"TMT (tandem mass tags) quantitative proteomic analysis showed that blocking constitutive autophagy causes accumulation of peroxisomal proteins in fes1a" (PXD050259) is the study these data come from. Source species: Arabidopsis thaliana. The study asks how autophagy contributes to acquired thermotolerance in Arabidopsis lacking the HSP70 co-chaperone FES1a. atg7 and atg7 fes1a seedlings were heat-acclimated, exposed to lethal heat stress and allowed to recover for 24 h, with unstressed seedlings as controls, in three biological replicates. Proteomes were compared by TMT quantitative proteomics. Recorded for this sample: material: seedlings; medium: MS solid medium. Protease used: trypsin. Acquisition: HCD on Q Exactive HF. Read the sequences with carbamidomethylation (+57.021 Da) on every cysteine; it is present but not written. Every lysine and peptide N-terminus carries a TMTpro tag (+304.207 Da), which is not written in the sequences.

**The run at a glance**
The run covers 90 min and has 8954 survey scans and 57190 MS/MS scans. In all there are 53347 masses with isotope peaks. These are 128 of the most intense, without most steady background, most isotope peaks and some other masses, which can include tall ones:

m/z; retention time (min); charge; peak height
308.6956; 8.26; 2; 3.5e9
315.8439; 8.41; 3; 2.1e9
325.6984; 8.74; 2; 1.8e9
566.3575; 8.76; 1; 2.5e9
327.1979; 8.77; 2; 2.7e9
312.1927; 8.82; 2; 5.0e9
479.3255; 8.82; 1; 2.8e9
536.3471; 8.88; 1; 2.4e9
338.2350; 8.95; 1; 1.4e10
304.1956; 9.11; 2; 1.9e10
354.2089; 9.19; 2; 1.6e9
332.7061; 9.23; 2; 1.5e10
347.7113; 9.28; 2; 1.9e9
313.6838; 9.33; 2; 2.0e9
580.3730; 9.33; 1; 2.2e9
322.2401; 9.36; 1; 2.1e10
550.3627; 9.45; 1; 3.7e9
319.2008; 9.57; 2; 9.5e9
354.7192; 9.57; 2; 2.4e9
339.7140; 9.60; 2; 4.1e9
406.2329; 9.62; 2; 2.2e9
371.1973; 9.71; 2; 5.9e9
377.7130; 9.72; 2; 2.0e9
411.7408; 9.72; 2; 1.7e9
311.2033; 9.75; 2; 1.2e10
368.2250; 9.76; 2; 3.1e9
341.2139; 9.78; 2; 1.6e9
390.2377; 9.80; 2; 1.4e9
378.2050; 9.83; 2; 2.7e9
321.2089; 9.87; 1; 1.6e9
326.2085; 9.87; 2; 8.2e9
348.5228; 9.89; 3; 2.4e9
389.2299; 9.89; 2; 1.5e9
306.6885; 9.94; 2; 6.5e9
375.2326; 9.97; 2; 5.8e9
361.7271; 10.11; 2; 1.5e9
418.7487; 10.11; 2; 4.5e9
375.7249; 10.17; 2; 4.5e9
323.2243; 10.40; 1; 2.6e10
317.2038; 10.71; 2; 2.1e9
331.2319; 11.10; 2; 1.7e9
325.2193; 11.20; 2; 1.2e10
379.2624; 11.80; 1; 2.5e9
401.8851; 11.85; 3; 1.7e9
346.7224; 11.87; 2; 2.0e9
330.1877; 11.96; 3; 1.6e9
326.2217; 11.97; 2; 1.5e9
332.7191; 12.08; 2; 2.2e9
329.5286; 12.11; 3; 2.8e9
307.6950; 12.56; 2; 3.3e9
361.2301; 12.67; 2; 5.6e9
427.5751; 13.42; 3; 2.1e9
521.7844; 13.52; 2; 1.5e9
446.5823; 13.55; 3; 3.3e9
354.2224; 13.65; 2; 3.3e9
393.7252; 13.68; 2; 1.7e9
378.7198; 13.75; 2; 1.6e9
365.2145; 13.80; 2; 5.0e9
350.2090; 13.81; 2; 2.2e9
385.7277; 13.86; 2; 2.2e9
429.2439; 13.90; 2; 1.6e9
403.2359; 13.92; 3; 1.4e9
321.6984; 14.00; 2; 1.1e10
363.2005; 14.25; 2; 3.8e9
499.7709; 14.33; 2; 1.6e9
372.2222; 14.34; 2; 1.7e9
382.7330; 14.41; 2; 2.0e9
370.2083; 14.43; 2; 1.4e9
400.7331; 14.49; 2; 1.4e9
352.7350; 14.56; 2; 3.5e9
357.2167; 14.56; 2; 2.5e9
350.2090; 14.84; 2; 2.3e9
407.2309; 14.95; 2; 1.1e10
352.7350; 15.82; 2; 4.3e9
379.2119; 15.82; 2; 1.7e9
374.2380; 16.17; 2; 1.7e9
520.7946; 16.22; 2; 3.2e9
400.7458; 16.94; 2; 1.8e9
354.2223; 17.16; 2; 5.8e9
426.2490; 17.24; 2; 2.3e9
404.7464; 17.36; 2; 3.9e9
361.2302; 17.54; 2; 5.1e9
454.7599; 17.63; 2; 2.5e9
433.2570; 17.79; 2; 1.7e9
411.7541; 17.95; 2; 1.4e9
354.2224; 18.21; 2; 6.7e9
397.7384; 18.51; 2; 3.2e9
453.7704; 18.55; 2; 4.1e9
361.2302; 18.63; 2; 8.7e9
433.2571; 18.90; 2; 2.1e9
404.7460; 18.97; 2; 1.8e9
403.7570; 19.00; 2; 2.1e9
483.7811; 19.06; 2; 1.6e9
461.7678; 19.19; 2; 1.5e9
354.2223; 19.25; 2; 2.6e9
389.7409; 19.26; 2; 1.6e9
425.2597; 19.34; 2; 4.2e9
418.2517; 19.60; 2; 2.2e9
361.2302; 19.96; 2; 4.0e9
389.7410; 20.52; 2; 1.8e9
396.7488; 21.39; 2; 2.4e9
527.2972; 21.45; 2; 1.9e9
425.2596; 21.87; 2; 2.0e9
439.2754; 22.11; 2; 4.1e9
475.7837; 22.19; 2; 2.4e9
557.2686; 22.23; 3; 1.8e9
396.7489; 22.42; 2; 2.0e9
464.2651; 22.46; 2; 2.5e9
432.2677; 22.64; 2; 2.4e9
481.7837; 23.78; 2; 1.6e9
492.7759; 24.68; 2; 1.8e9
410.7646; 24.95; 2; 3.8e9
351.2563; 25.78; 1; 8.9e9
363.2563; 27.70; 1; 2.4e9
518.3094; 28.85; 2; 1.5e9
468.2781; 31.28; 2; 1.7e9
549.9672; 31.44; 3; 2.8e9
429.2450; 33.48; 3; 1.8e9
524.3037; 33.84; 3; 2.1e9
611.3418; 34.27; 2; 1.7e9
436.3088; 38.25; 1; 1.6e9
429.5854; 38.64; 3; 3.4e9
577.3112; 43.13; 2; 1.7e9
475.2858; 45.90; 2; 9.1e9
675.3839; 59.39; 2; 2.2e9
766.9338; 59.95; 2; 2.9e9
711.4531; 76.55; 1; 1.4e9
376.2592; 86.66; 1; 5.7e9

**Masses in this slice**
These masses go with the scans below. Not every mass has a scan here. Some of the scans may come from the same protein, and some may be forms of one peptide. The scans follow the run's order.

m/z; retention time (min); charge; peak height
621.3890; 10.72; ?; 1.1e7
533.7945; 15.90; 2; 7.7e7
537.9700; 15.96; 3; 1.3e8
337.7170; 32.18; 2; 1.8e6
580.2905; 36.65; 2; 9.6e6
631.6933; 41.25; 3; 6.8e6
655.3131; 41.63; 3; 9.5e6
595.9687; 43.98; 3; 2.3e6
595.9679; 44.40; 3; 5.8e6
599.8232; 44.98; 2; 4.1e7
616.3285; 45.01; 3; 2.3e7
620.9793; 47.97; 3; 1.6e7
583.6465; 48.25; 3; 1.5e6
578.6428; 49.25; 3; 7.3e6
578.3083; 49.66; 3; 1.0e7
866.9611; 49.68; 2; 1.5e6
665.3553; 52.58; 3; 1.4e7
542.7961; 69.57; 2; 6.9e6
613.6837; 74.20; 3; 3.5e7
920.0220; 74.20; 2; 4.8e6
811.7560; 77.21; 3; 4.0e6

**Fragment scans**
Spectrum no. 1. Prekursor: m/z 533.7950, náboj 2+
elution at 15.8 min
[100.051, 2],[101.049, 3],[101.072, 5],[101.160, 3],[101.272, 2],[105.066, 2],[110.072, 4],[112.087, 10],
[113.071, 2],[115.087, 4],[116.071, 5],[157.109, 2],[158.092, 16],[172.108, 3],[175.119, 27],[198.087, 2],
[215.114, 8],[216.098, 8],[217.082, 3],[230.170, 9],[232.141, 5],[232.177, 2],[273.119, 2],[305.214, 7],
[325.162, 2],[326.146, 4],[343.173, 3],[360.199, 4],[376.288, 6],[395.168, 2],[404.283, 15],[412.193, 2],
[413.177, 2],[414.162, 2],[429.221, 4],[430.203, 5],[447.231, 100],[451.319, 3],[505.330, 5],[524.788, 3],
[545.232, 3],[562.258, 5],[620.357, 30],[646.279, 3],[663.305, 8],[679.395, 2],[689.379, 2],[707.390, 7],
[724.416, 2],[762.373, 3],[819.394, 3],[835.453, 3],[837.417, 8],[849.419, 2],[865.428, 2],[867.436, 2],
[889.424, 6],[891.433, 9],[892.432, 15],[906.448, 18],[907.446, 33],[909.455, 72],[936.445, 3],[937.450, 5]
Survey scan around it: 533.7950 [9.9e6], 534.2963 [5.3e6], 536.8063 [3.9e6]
Proposed peptides:
1) VTDSQGR - 99%
Identified fragments:
101.072	Q immonium
112.087	R-NH3 immonium
157.109	y1-H2O
158.092	y1-NH3
175.119	y1
198.087	internal SQ-H2O
215.114	y2-NH3
216.098	internal SQ
217.082	internal TD
232.141	y2
273.119	y5-NH3²⁺
305.214	whole tag
343.173	y3-NH3
360.199	y3
376.288	a1
404.283	b1
429.221	y4-H2O
430.203	y4-NH3
447.231	y4
505.330	b2
524.788	p-H2O²⁺
545.232	y5-NH3
562.258	y5
620.357	b3
646.279	y6-NH3
663.305	y6
679.395	a4
689.379	b4-H2O
707.390	b4
835.453	b5

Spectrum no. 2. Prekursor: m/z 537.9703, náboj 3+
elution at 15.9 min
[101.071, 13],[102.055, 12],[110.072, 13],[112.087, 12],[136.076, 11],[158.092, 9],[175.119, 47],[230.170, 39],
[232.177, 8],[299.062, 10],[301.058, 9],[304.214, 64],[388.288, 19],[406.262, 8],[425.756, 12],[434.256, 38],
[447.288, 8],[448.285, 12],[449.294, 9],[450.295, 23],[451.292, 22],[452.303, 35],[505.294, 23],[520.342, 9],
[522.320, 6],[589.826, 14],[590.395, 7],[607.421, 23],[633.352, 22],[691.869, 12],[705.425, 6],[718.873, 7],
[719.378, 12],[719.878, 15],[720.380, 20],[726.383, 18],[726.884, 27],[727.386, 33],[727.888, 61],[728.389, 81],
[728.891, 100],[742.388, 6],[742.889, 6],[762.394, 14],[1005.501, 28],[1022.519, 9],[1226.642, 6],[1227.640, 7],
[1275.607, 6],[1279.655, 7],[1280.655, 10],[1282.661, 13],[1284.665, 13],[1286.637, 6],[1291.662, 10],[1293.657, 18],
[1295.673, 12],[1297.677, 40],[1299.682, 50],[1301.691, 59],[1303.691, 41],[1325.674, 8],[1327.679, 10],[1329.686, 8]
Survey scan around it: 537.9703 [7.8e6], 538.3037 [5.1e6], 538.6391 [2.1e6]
Proposed peptides:
1) EAQEQDKR - 99%
Identified fragments:
101.071	Q immonium
102.055	E immonium
112.087	R-NH3 immonium
158.092	y1-NH3
175.119	y1
304.214	y2²⁺
406.262	a1
425.756	y4²⁺
434.256	b1
505.294	b2
589.826	y7²⁺
590.395	y2-NH3
607.421	y2
633.352	b3
705.425	y3-NH3
762.394	b4

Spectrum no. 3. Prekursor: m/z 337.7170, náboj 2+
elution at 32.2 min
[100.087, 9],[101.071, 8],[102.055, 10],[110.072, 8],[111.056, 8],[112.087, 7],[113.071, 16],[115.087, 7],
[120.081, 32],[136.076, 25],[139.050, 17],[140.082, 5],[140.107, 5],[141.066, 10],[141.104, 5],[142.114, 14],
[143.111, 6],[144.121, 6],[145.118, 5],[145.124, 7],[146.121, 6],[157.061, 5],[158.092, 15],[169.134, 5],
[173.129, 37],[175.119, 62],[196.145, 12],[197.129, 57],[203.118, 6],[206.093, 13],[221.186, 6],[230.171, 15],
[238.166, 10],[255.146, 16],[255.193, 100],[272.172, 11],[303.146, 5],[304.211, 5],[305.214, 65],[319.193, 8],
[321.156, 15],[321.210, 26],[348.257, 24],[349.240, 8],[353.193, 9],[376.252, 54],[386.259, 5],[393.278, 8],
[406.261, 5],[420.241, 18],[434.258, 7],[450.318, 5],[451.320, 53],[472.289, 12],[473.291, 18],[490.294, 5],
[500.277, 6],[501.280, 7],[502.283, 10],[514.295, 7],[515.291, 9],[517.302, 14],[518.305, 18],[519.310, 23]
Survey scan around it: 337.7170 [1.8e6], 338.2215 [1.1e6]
Proposed peptides: unknown

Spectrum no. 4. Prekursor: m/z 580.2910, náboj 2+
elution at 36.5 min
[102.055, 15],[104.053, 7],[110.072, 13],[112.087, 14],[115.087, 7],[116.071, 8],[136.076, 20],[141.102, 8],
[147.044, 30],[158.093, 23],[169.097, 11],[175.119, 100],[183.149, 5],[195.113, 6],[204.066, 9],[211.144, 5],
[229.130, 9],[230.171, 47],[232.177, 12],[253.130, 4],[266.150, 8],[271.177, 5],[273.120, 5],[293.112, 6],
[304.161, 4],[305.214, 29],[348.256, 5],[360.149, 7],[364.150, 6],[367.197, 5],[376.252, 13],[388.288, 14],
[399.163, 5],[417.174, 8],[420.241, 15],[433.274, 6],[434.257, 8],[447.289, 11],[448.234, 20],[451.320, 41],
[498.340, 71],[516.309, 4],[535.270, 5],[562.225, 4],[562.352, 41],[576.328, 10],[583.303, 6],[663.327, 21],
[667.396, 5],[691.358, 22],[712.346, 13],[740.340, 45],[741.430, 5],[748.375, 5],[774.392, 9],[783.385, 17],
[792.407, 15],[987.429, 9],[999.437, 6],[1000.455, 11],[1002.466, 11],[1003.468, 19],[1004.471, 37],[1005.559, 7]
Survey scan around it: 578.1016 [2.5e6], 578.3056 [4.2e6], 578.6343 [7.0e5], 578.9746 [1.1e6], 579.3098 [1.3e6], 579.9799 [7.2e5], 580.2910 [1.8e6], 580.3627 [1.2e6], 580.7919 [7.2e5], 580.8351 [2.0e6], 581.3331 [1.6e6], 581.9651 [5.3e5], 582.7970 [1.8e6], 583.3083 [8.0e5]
Proposed peptides:
1) DYEAMAR - 95%
Identified fragments:
102.055	E immonium
104.053	M immonium
112.087	R-NH3 immonium
136.076	Y immonium
158.093	y1-NH3
175.119	y1
229.130	y2-NH3
305.214	whole tag
364.150	internal YEA
420.241	b1
448.234	y4
583.303	b2
712.346	b3
740.340	y6
783.385	b4

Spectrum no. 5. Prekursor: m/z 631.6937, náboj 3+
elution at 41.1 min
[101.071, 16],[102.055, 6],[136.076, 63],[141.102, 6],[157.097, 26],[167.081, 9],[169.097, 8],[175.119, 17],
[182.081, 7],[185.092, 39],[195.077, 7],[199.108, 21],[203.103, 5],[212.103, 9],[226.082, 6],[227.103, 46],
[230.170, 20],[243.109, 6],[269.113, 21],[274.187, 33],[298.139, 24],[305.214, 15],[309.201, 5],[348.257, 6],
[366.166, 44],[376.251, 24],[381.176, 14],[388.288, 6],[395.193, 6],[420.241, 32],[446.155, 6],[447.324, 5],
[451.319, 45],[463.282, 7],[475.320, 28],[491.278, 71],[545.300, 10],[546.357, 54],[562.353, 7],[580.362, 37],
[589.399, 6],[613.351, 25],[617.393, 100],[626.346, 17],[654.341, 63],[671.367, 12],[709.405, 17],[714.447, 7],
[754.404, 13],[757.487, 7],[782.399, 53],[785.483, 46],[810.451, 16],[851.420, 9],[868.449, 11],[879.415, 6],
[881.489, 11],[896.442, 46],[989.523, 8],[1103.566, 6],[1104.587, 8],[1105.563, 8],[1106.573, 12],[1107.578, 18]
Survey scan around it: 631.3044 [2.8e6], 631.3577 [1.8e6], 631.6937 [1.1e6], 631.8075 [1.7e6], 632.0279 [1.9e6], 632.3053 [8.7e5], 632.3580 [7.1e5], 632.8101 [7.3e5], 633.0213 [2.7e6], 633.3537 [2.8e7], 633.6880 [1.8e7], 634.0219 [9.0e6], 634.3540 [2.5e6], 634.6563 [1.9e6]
Proposed peptides:
1) AVAAPAPEATEEK at M+1 - 99%
Identified fragments:
102.055	E immonium
298.139	internal APE
305.214	whole tag
348.257	a1
376.251	b1
395.193	internal PAPE
447.324	a2
451.319	y1
475.320	b2
546.357	b3
562.353	y2-H2O
580.362	y2
589.399	a4
617.393	b4
709.405	y3
714.447	b5
757.487	a6
785.483	b6
810.451	y4
881.489	y5
1107.578	y7

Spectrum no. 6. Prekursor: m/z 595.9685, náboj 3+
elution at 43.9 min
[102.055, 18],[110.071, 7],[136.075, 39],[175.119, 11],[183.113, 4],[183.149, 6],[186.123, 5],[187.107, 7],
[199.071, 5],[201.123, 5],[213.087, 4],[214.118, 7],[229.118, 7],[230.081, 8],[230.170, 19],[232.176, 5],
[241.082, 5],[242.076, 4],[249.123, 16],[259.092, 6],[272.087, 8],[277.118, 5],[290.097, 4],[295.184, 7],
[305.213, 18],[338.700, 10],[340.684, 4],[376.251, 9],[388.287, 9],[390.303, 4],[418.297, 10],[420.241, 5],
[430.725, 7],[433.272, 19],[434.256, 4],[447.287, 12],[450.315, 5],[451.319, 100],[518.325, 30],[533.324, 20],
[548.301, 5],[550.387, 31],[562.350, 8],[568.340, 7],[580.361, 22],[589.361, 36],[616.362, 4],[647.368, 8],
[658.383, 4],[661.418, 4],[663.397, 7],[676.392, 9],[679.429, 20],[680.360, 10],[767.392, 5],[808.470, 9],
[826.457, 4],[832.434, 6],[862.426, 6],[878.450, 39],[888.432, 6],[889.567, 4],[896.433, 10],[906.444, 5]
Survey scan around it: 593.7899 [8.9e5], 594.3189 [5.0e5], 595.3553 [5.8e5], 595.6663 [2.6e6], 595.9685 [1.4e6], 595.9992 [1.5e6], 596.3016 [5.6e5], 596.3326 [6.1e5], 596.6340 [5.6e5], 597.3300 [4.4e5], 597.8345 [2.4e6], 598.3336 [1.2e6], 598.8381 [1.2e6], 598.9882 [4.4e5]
Proposed peptides:
1) IDM[Oxidation]SEYM[Oxidation]EK - 99%
Identified fragments:
102.055	E immonium
136.075	Y immonium
305.213	whole tag
390.303	a1
418.297	b1
451.319	y1
533.324	b2
562.350	y2-H2O
580.361	y2
616.362	b3-CH4SO
663.397	y3-CH4SO
680.360	b3
767.392	b4
826.457	y4-CH4SO
832.434	b5-CH4SO
896.433	b5

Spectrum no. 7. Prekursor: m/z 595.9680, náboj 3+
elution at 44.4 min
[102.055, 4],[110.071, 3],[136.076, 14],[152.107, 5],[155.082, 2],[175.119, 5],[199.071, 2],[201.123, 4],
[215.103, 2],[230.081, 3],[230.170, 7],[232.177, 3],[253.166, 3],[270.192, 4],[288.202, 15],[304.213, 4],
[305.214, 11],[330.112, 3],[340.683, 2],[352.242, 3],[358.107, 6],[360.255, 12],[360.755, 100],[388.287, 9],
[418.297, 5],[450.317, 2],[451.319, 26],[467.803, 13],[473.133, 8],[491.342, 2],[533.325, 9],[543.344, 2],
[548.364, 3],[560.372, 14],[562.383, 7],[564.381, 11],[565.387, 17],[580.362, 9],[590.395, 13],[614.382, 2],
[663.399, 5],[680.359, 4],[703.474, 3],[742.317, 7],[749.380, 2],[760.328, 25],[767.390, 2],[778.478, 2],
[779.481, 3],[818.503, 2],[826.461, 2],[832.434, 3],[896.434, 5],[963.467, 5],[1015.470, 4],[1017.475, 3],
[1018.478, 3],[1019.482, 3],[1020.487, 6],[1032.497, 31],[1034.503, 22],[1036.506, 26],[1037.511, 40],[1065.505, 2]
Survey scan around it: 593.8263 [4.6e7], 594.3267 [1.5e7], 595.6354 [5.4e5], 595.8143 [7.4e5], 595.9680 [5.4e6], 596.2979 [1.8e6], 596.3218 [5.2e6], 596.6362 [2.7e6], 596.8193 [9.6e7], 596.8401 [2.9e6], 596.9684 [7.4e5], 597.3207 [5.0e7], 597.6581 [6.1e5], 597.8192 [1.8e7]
The same precursor as scan 6. Recurring here: scan 6's b1, b2, b3, b4, b5, y1 and y2.
Proposed peptides:
1) IDM[Oxidation]SEYM[Oxidation]EK - 90%
Identified fragments:
102.055	E immonium
136.076	Y immonium
305.214	whole tag
418.297	b1
451.319	y1
533.325	b2
580.362	y2
663.399	y3-CH4SO
680.359	b3
749.380	b4-H2O
767.390	b4
826.461	y4-CH4SO
832.434	b5-CH4SO
896.434	b5

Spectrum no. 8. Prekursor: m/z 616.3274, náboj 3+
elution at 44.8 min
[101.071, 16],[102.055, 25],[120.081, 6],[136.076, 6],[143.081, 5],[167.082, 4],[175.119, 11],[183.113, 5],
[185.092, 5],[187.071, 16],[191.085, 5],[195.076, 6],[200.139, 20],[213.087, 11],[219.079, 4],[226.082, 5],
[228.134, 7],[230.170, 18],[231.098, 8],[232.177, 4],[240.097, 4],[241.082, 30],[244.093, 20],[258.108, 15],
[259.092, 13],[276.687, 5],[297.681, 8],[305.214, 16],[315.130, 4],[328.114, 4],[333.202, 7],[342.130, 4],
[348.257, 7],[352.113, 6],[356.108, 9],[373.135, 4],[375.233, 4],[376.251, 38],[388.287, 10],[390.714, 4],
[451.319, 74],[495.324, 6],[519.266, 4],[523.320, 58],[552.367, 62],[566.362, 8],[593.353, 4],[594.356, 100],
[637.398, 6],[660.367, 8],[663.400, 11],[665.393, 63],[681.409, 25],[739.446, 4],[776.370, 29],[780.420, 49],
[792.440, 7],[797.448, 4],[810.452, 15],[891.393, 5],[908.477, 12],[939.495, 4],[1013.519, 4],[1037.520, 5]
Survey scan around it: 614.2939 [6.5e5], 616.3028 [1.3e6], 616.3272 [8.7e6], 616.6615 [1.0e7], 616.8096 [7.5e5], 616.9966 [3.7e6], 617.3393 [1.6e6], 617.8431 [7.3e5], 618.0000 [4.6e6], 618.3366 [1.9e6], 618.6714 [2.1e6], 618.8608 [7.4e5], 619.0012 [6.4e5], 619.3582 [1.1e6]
Proposed peptides:
1) AFAADQEEETK - 99%
Identified fragments:
101.071	Q immonium
102.055	E immonium
120.081	F immonium
143.081	internal AA
187.071	internal AD
213.087	internal ET-H2O
231.098	internal ET
240.097	internal QE-H2O
241.082	internal EE-H2O
244.093	internal DQ
258.108	internal QE
259.092	internal EE
276.687	y2²⁺
305.214	whole tag
315.130	internal ADQ
348.257	a1
373.135	internal DQE
376.251	b1
451.319	y1
495.324	a2
523.320	b2
552.367	y2
566.362	a3
594.356	b3
637.398	a4
663.400	y3-H2O
665.393	b4
681.409	y3
780.420	b5
792.440	y4-H2O
810.452	y4
908.477	b6
939.495	y5
1037.520	b7

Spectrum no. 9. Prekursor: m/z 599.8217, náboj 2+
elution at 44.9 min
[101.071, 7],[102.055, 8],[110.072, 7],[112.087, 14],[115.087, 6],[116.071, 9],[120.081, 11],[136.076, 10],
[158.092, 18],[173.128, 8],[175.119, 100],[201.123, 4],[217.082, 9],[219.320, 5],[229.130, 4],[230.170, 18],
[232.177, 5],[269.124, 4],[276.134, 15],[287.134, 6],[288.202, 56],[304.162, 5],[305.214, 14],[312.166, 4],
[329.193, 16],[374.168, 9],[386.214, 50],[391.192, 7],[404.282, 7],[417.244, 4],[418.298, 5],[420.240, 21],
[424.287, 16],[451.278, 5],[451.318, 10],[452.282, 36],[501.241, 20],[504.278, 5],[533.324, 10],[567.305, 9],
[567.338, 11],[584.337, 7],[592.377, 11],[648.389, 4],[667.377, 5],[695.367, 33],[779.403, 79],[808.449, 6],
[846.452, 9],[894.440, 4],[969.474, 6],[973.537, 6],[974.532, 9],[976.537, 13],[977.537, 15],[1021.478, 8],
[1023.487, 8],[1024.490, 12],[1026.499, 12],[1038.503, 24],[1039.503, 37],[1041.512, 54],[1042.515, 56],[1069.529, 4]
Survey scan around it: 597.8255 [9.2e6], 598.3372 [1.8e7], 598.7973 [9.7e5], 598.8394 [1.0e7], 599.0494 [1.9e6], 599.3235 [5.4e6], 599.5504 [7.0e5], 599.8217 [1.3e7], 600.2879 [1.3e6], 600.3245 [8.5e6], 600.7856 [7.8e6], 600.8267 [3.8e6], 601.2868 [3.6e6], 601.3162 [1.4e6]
Proposed peptides:
1) DFQISER - 99%
Identified fragments:
101.071	Q immonium
102.055	E immonium
112.087	R-NH3 immonium
120.081	F immonium
158.092	y1-NH3
175.119	y1
287.134	y2-NH3
304.162	y2
305.214	whole tag
374.168	y3-NH3
391.192	y3
420.240	b1
504.278	y4
567.305	b2
667.377	a3
695.367	b3
779.403	y6
808.449	b4

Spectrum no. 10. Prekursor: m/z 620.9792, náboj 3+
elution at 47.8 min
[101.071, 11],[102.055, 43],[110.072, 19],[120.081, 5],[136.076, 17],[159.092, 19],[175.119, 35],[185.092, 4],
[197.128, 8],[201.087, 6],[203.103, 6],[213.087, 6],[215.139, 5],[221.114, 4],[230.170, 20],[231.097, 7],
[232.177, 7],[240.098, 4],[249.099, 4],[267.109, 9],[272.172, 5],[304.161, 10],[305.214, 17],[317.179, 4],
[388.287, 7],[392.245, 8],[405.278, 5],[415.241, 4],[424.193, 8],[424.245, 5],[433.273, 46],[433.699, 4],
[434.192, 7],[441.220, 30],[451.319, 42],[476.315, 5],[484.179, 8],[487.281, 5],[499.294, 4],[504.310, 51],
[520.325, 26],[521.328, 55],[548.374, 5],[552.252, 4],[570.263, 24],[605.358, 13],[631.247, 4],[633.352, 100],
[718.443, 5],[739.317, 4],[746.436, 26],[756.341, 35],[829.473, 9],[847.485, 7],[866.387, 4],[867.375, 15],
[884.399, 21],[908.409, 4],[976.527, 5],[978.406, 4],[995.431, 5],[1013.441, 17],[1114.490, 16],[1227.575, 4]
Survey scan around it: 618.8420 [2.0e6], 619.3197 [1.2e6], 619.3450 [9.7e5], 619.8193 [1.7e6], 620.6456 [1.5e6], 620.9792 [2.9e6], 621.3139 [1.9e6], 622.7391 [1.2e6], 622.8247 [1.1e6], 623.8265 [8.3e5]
Proposed peptides:
1) QAELTEQWEHER at M+1 - 99%
Identified fragments:
101.071	Q immonium
102.055	E immonium
110.072	H immonium
159.092	W immonium
175.119	y1
197.128	internal LT-H2O
201.087	internal AE
203.103	internal TE-CO
213.087	internal TE-H2O
215.139	internal LT
221.114	y3²⁺
231.097	internal TE
249.099	internal EH-H2O
267.109	internal EH
304.161	y2
305.214	whole tag
405.278	a1
424.193	y3-NH3
433.273	b1
433.699	y6-H2O²⁺
434.192	y6-NH3²⁺
441.220	y3
476.315	a2
487.281	b2-NH3
504.310	b2
552.252	y4-H2O
570.263	y4
605.358	a3
633.352	b3
718.443	a4
739.317	y5-NH3
746.436	b4
756.341	y5
829.473	b5-H2O
847.485	b5
866.387	y6-H2O
867.375	y6-NH3
884.399	y6
976.527	b6
995.431	y7-H2O
1013.441	y7
1114.490	y8
1227.575	y9

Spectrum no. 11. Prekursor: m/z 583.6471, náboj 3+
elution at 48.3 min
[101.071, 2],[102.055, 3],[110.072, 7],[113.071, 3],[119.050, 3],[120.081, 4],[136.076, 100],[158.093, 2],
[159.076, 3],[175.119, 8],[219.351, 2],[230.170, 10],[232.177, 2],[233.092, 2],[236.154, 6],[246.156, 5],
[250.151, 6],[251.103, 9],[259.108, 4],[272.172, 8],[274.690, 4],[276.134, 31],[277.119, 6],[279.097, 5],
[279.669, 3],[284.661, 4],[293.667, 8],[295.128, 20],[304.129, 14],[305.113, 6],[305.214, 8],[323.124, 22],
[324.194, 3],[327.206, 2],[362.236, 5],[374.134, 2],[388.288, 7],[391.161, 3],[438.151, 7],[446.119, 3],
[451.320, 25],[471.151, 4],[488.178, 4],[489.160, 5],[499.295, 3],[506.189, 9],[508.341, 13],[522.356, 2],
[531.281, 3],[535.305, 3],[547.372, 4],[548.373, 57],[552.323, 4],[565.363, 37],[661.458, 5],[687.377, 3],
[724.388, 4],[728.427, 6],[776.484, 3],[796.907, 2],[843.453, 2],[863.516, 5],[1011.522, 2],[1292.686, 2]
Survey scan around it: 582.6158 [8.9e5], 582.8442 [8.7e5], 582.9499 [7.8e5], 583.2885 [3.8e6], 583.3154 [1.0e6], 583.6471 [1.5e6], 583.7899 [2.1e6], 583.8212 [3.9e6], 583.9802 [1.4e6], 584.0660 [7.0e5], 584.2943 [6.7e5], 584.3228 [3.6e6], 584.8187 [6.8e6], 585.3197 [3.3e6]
Proposed peptides: no peptide assigned

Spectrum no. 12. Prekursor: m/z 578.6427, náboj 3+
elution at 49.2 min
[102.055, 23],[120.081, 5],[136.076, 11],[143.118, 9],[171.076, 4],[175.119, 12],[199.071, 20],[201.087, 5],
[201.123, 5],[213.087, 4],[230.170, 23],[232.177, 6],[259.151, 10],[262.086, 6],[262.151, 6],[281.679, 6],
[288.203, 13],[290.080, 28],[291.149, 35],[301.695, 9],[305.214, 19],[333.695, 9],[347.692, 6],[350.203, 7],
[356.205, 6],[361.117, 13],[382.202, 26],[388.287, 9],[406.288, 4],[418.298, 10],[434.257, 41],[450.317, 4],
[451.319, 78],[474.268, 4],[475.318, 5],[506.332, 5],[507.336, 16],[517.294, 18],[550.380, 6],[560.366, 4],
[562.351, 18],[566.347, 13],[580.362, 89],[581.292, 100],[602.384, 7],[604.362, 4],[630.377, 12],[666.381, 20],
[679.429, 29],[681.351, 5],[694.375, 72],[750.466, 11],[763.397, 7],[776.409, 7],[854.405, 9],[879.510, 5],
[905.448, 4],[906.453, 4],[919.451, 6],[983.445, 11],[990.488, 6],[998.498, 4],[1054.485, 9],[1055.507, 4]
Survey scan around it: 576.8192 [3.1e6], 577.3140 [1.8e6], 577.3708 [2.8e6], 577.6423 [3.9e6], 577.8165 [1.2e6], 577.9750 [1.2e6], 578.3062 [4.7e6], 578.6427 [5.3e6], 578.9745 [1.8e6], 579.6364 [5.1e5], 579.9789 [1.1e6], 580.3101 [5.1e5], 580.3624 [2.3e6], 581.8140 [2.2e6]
Proposed peptides:
1) EM[Oxidation]ICEAVEK at M+1 - 99%
Identified fragments:
102.055	E immonium
201.087	internal EA
262.086	internal CE-CO
281.679	y2-H2O²⁺
290.080	internal CE
305.214	whole tag
361.117	internal CEA
434.257	b1
451.319	y1
517.294	b2-CH4SO
562.351	y2-H2O
580.362	y2
581.292	b2
630.377	b3-CH4SO
666.381	a3
679.429	y3
694.375	b3
750.466	y4
854.405	b4
879.510	y5
919.451	b5-CH4SO
983.445	b5
990.488	b6-CH4SO
1054.485	b6

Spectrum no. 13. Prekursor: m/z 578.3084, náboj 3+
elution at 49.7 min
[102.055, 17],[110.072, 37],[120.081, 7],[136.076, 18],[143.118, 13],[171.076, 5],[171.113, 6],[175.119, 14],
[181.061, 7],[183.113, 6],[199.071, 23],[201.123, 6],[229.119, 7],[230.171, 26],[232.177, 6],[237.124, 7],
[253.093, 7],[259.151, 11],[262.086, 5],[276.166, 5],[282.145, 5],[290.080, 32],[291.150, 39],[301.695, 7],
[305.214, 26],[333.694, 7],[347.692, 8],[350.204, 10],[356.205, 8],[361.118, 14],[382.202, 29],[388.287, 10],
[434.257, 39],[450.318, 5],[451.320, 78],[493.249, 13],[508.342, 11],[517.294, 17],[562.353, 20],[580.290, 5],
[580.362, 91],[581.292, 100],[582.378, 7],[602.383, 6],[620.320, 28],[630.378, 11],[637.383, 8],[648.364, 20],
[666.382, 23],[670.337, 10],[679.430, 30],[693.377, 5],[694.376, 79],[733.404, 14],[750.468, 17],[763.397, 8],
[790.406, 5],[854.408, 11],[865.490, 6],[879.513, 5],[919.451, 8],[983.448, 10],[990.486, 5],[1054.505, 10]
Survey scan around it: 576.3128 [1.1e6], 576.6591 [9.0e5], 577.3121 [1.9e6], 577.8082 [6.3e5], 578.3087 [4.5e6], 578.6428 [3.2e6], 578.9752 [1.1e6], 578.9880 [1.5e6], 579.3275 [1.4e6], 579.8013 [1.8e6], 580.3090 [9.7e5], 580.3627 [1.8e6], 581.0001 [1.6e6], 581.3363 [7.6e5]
Proposed peptides:
1) EM[Oxidation]ICEAVEK - 99%
Identified fragments:
102.055	E immonium
143.118	internal AV-CO
171.113	internal AV
201.123	internal VE-CO
229.119	internal VE
262.086	internal CE-CO
290.080	internal CE
305.214	whole tag
361.118	internal CEA
434.257	b1
451.320	y1
517.294	b2-CH4SO
562.353	y2-H2O
580.362	y2
581.292	b2
630.378	b3-CH4SO
666.382	a3
679.430	y3
694.376	b3
750.468	y4
790.406	b4-CH4SO
854.408	b4
879.513	y5
919.451	b5-CH4SO
983.448	b5
990.486	b6-CH4SO

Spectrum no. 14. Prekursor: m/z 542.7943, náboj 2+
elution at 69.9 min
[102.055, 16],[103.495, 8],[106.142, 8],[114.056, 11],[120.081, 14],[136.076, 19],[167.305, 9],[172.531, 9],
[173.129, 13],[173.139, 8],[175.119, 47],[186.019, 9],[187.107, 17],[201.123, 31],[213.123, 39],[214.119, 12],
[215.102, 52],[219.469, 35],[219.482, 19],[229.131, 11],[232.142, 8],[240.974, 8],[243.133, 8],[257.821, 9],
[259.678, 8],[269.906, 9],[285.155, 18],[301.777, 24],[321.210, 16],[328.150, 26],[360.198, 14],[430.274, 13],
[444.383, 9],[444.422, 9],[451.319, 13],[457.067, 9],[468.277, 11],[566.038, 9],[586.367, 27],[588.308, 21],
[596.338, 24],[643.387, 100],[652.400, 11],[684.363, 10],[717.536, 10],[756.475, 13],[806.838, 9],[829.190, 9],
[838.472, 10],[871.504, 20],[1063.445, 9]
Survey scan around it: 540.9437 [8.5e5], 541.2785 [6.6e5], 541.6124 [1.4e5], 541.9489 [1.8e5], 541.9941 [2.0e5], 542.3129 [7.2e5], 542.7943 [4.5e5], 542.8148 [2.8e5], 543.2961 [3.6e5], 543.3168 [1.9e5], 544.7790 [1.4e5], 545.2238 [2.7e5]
Proposed peptides: no peptide assigned

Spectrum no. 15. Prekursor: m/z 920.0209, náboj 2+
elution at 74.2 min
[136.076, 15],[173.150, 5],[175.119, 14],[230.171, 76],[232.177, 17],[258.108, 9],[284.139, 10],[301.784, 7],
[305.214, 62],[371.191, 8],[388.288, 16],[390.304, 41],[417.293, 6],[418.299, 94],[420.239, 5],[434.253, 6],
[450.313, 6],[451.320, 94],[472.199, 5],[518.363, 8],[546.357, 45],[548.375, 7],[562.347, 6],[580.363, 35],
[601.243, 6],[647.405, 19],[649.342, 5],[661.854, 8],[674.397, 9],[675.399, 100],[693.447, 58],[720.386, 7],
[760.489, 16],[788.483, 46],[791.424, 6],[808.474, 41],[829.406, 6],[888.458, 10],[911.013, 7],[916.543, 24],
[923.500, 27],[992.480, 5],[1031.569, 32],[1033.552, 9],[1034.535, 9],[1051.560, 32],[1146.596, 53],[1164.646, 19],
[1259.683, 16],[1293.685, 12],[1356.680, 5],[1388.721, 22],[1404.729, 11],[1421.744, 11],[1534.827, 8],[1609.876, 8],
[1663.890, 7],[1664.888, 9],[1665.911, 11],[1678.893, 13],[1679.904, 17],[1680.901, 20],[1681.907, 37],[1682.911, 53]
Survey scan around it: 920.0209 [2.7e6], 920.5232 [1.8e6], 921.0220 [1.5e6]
Proposed peptides:
1) LQEIQDDLEK - 99%
Identified fragments:
258.108	internal QE
305.214	whole tag
371.191	internal QEI
390.304	a1
418.299	b1
451.320	y1
518.363	a2
546.357	b2
562.347	y2-H2O
580.363	y2
647.405	a3
675.399	b3
693.447	y3
760.489	a4
788.483	b4
808.474	y4
911.013	p-H2O²⁺
916.543	b5
923.500	y5
1031.569	b6
1033.552	y6-H2O
1034.535	y6-NH3
1051.560	y6
1146.596	b7
1164.646	y7
1259.683	b8
1293.685	y8
1388.721	b9
1404.729	y9-NH3
1421.744	y9

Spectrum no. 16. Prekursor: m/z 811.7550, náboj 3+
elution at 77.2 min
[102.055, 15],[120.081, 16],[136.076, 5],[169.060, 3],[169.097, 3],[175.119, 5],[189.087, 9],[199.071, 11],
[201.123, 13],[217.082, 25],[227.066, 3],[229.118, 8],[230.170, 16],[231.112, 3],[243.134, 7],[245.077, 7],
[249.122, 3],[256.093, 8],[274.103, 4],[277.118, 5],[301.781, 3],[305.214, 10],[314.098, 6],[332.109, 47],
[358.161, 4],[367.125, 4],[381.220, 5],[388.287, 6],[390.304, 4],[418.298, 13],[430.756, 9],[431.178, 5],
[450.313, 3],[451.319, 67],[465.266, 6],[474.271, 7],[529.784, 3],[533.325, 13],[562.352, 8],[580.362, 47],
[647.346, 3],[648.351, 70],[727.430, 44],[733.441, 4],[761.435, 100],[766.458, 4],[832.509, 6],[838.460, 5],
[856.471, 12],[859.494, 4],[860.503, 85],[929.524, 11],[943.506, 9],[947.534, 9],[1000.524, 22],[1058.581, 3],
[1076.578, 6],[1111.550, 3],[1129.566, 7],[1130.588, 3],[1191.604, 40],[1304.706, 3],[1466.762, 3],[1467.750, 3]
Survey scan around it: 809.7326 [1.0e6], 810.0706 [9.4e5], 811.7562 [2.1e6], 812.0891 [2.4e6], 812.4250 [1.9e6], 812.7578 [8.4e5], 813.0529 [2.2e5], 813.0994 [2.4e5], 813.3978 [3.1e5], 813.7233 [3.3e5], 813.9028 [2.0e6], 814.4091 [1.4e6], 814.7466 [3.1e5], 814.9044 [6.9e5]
Proposed peptides:
1) IDDLVSEDLEGSEFEK - 99%
Identified fragments:
102.055	E immonium
120.081	F immonium
189.087	internal SE-CO
199.071	internal SE-H2O
201.123	internal DL-CO
217.082	internal SE
227.066	internal ED-H2O
229.118	internal DL
243.134	internal LE
245.077	internal ED
249.122	internal EF-CO
256.093	internal EGS-H2O
274.103	internal EGS
277.118	internal EF
305.214	whole tag
314.098	internal SED-H2O
332.109	internal SED
358.161	internal EDL
390.304	a1
418.298	b1
431.178	internal VSED
451.319	y1
533.325	b2
562.352	y2-H2O
580.362	y2
648.351	b3
727.430	y3
733.441	a4
761.435	b4
832.509	a5
838.460	y4-H2O
856.471	y4
860.503	b5
929.524	b6-H2O
943.506	y5
947.534	b6
1000.524	y6
1076.578	b7
1111.550	y7-H2O
1129.566	y7
1191.604	b8

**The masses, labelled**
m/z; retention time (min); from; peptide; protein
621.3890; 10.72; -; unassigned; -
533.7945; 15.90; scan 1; VTDSQGR; CLPB3
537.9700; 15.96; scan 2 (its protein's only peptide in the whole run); EAQEQDKR; Transmembrane protein (A0A5S9XJV4) (rests on one peptide)
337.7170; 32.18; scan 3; unassigned; -
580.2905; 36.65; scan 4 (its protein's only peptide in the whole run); DYEAMAR; ABC1K3 (rests on one peptide)
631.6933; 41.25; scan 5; AVAAPAPEATEEK at M+1; PATL2
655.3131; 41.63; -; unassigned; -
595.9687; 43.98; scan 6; IDM[Oxidation]SEYM[Oxidation]EK; CLPB3
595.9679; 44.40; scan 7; IDM[Oxidation]SEYM[Oxidation]EK; CLPB3
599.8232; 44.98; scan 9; DFQISER; CLPB3
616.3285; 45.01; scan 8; AFAADQEEETK; PATL2
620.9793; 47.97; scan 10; QAELTEQWEHER at M+1; CLPB3
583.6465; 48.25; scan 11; unassigned; -
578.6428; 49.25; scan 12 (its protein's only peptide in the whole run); EM[Oxidation]ICEAVEK at M+1; AT3G11930 protein (B9DG73) (rests on one peptide)
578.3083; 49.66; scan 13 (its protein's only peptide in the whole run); EM[Oxidation]ICEAVEK; AT3G11930 protein (B9DG73) (rests on one peptide)
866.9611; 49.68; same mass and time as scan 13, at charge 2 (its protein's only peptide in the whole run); EM[Oxidation]ICEAVEK; AT3G11930 protein (B9DG73) (rests on one peptide)
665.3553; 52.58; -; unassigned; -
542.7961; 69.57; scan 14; unassigned; -
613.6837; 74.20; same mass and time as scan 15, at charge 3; LQEIQDDLEK; NRP1 (or a close relative)
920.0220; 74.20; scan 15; LQEIQDDLEK; NRP1 (or a close relative)
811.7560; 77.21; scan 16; IDDLVSEDLEGSEFEK; PATL2

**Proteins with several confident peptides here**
- Scans 1, 6, 7, 9 and 10: 4 peptides of Chaperone protein ClpB3, chloroplastic (CLPB3, Q9LF37). These scans cover residues 204-210, 531-542, 712-720 and 779-785 of its 968 residues.
- Scans 5, 8 and 16: 3 peptides of Patellin-2 (PATL2, Q56ZI2). These scans cover residues 36-48, 315-325 and 398-413 of its 683 residues.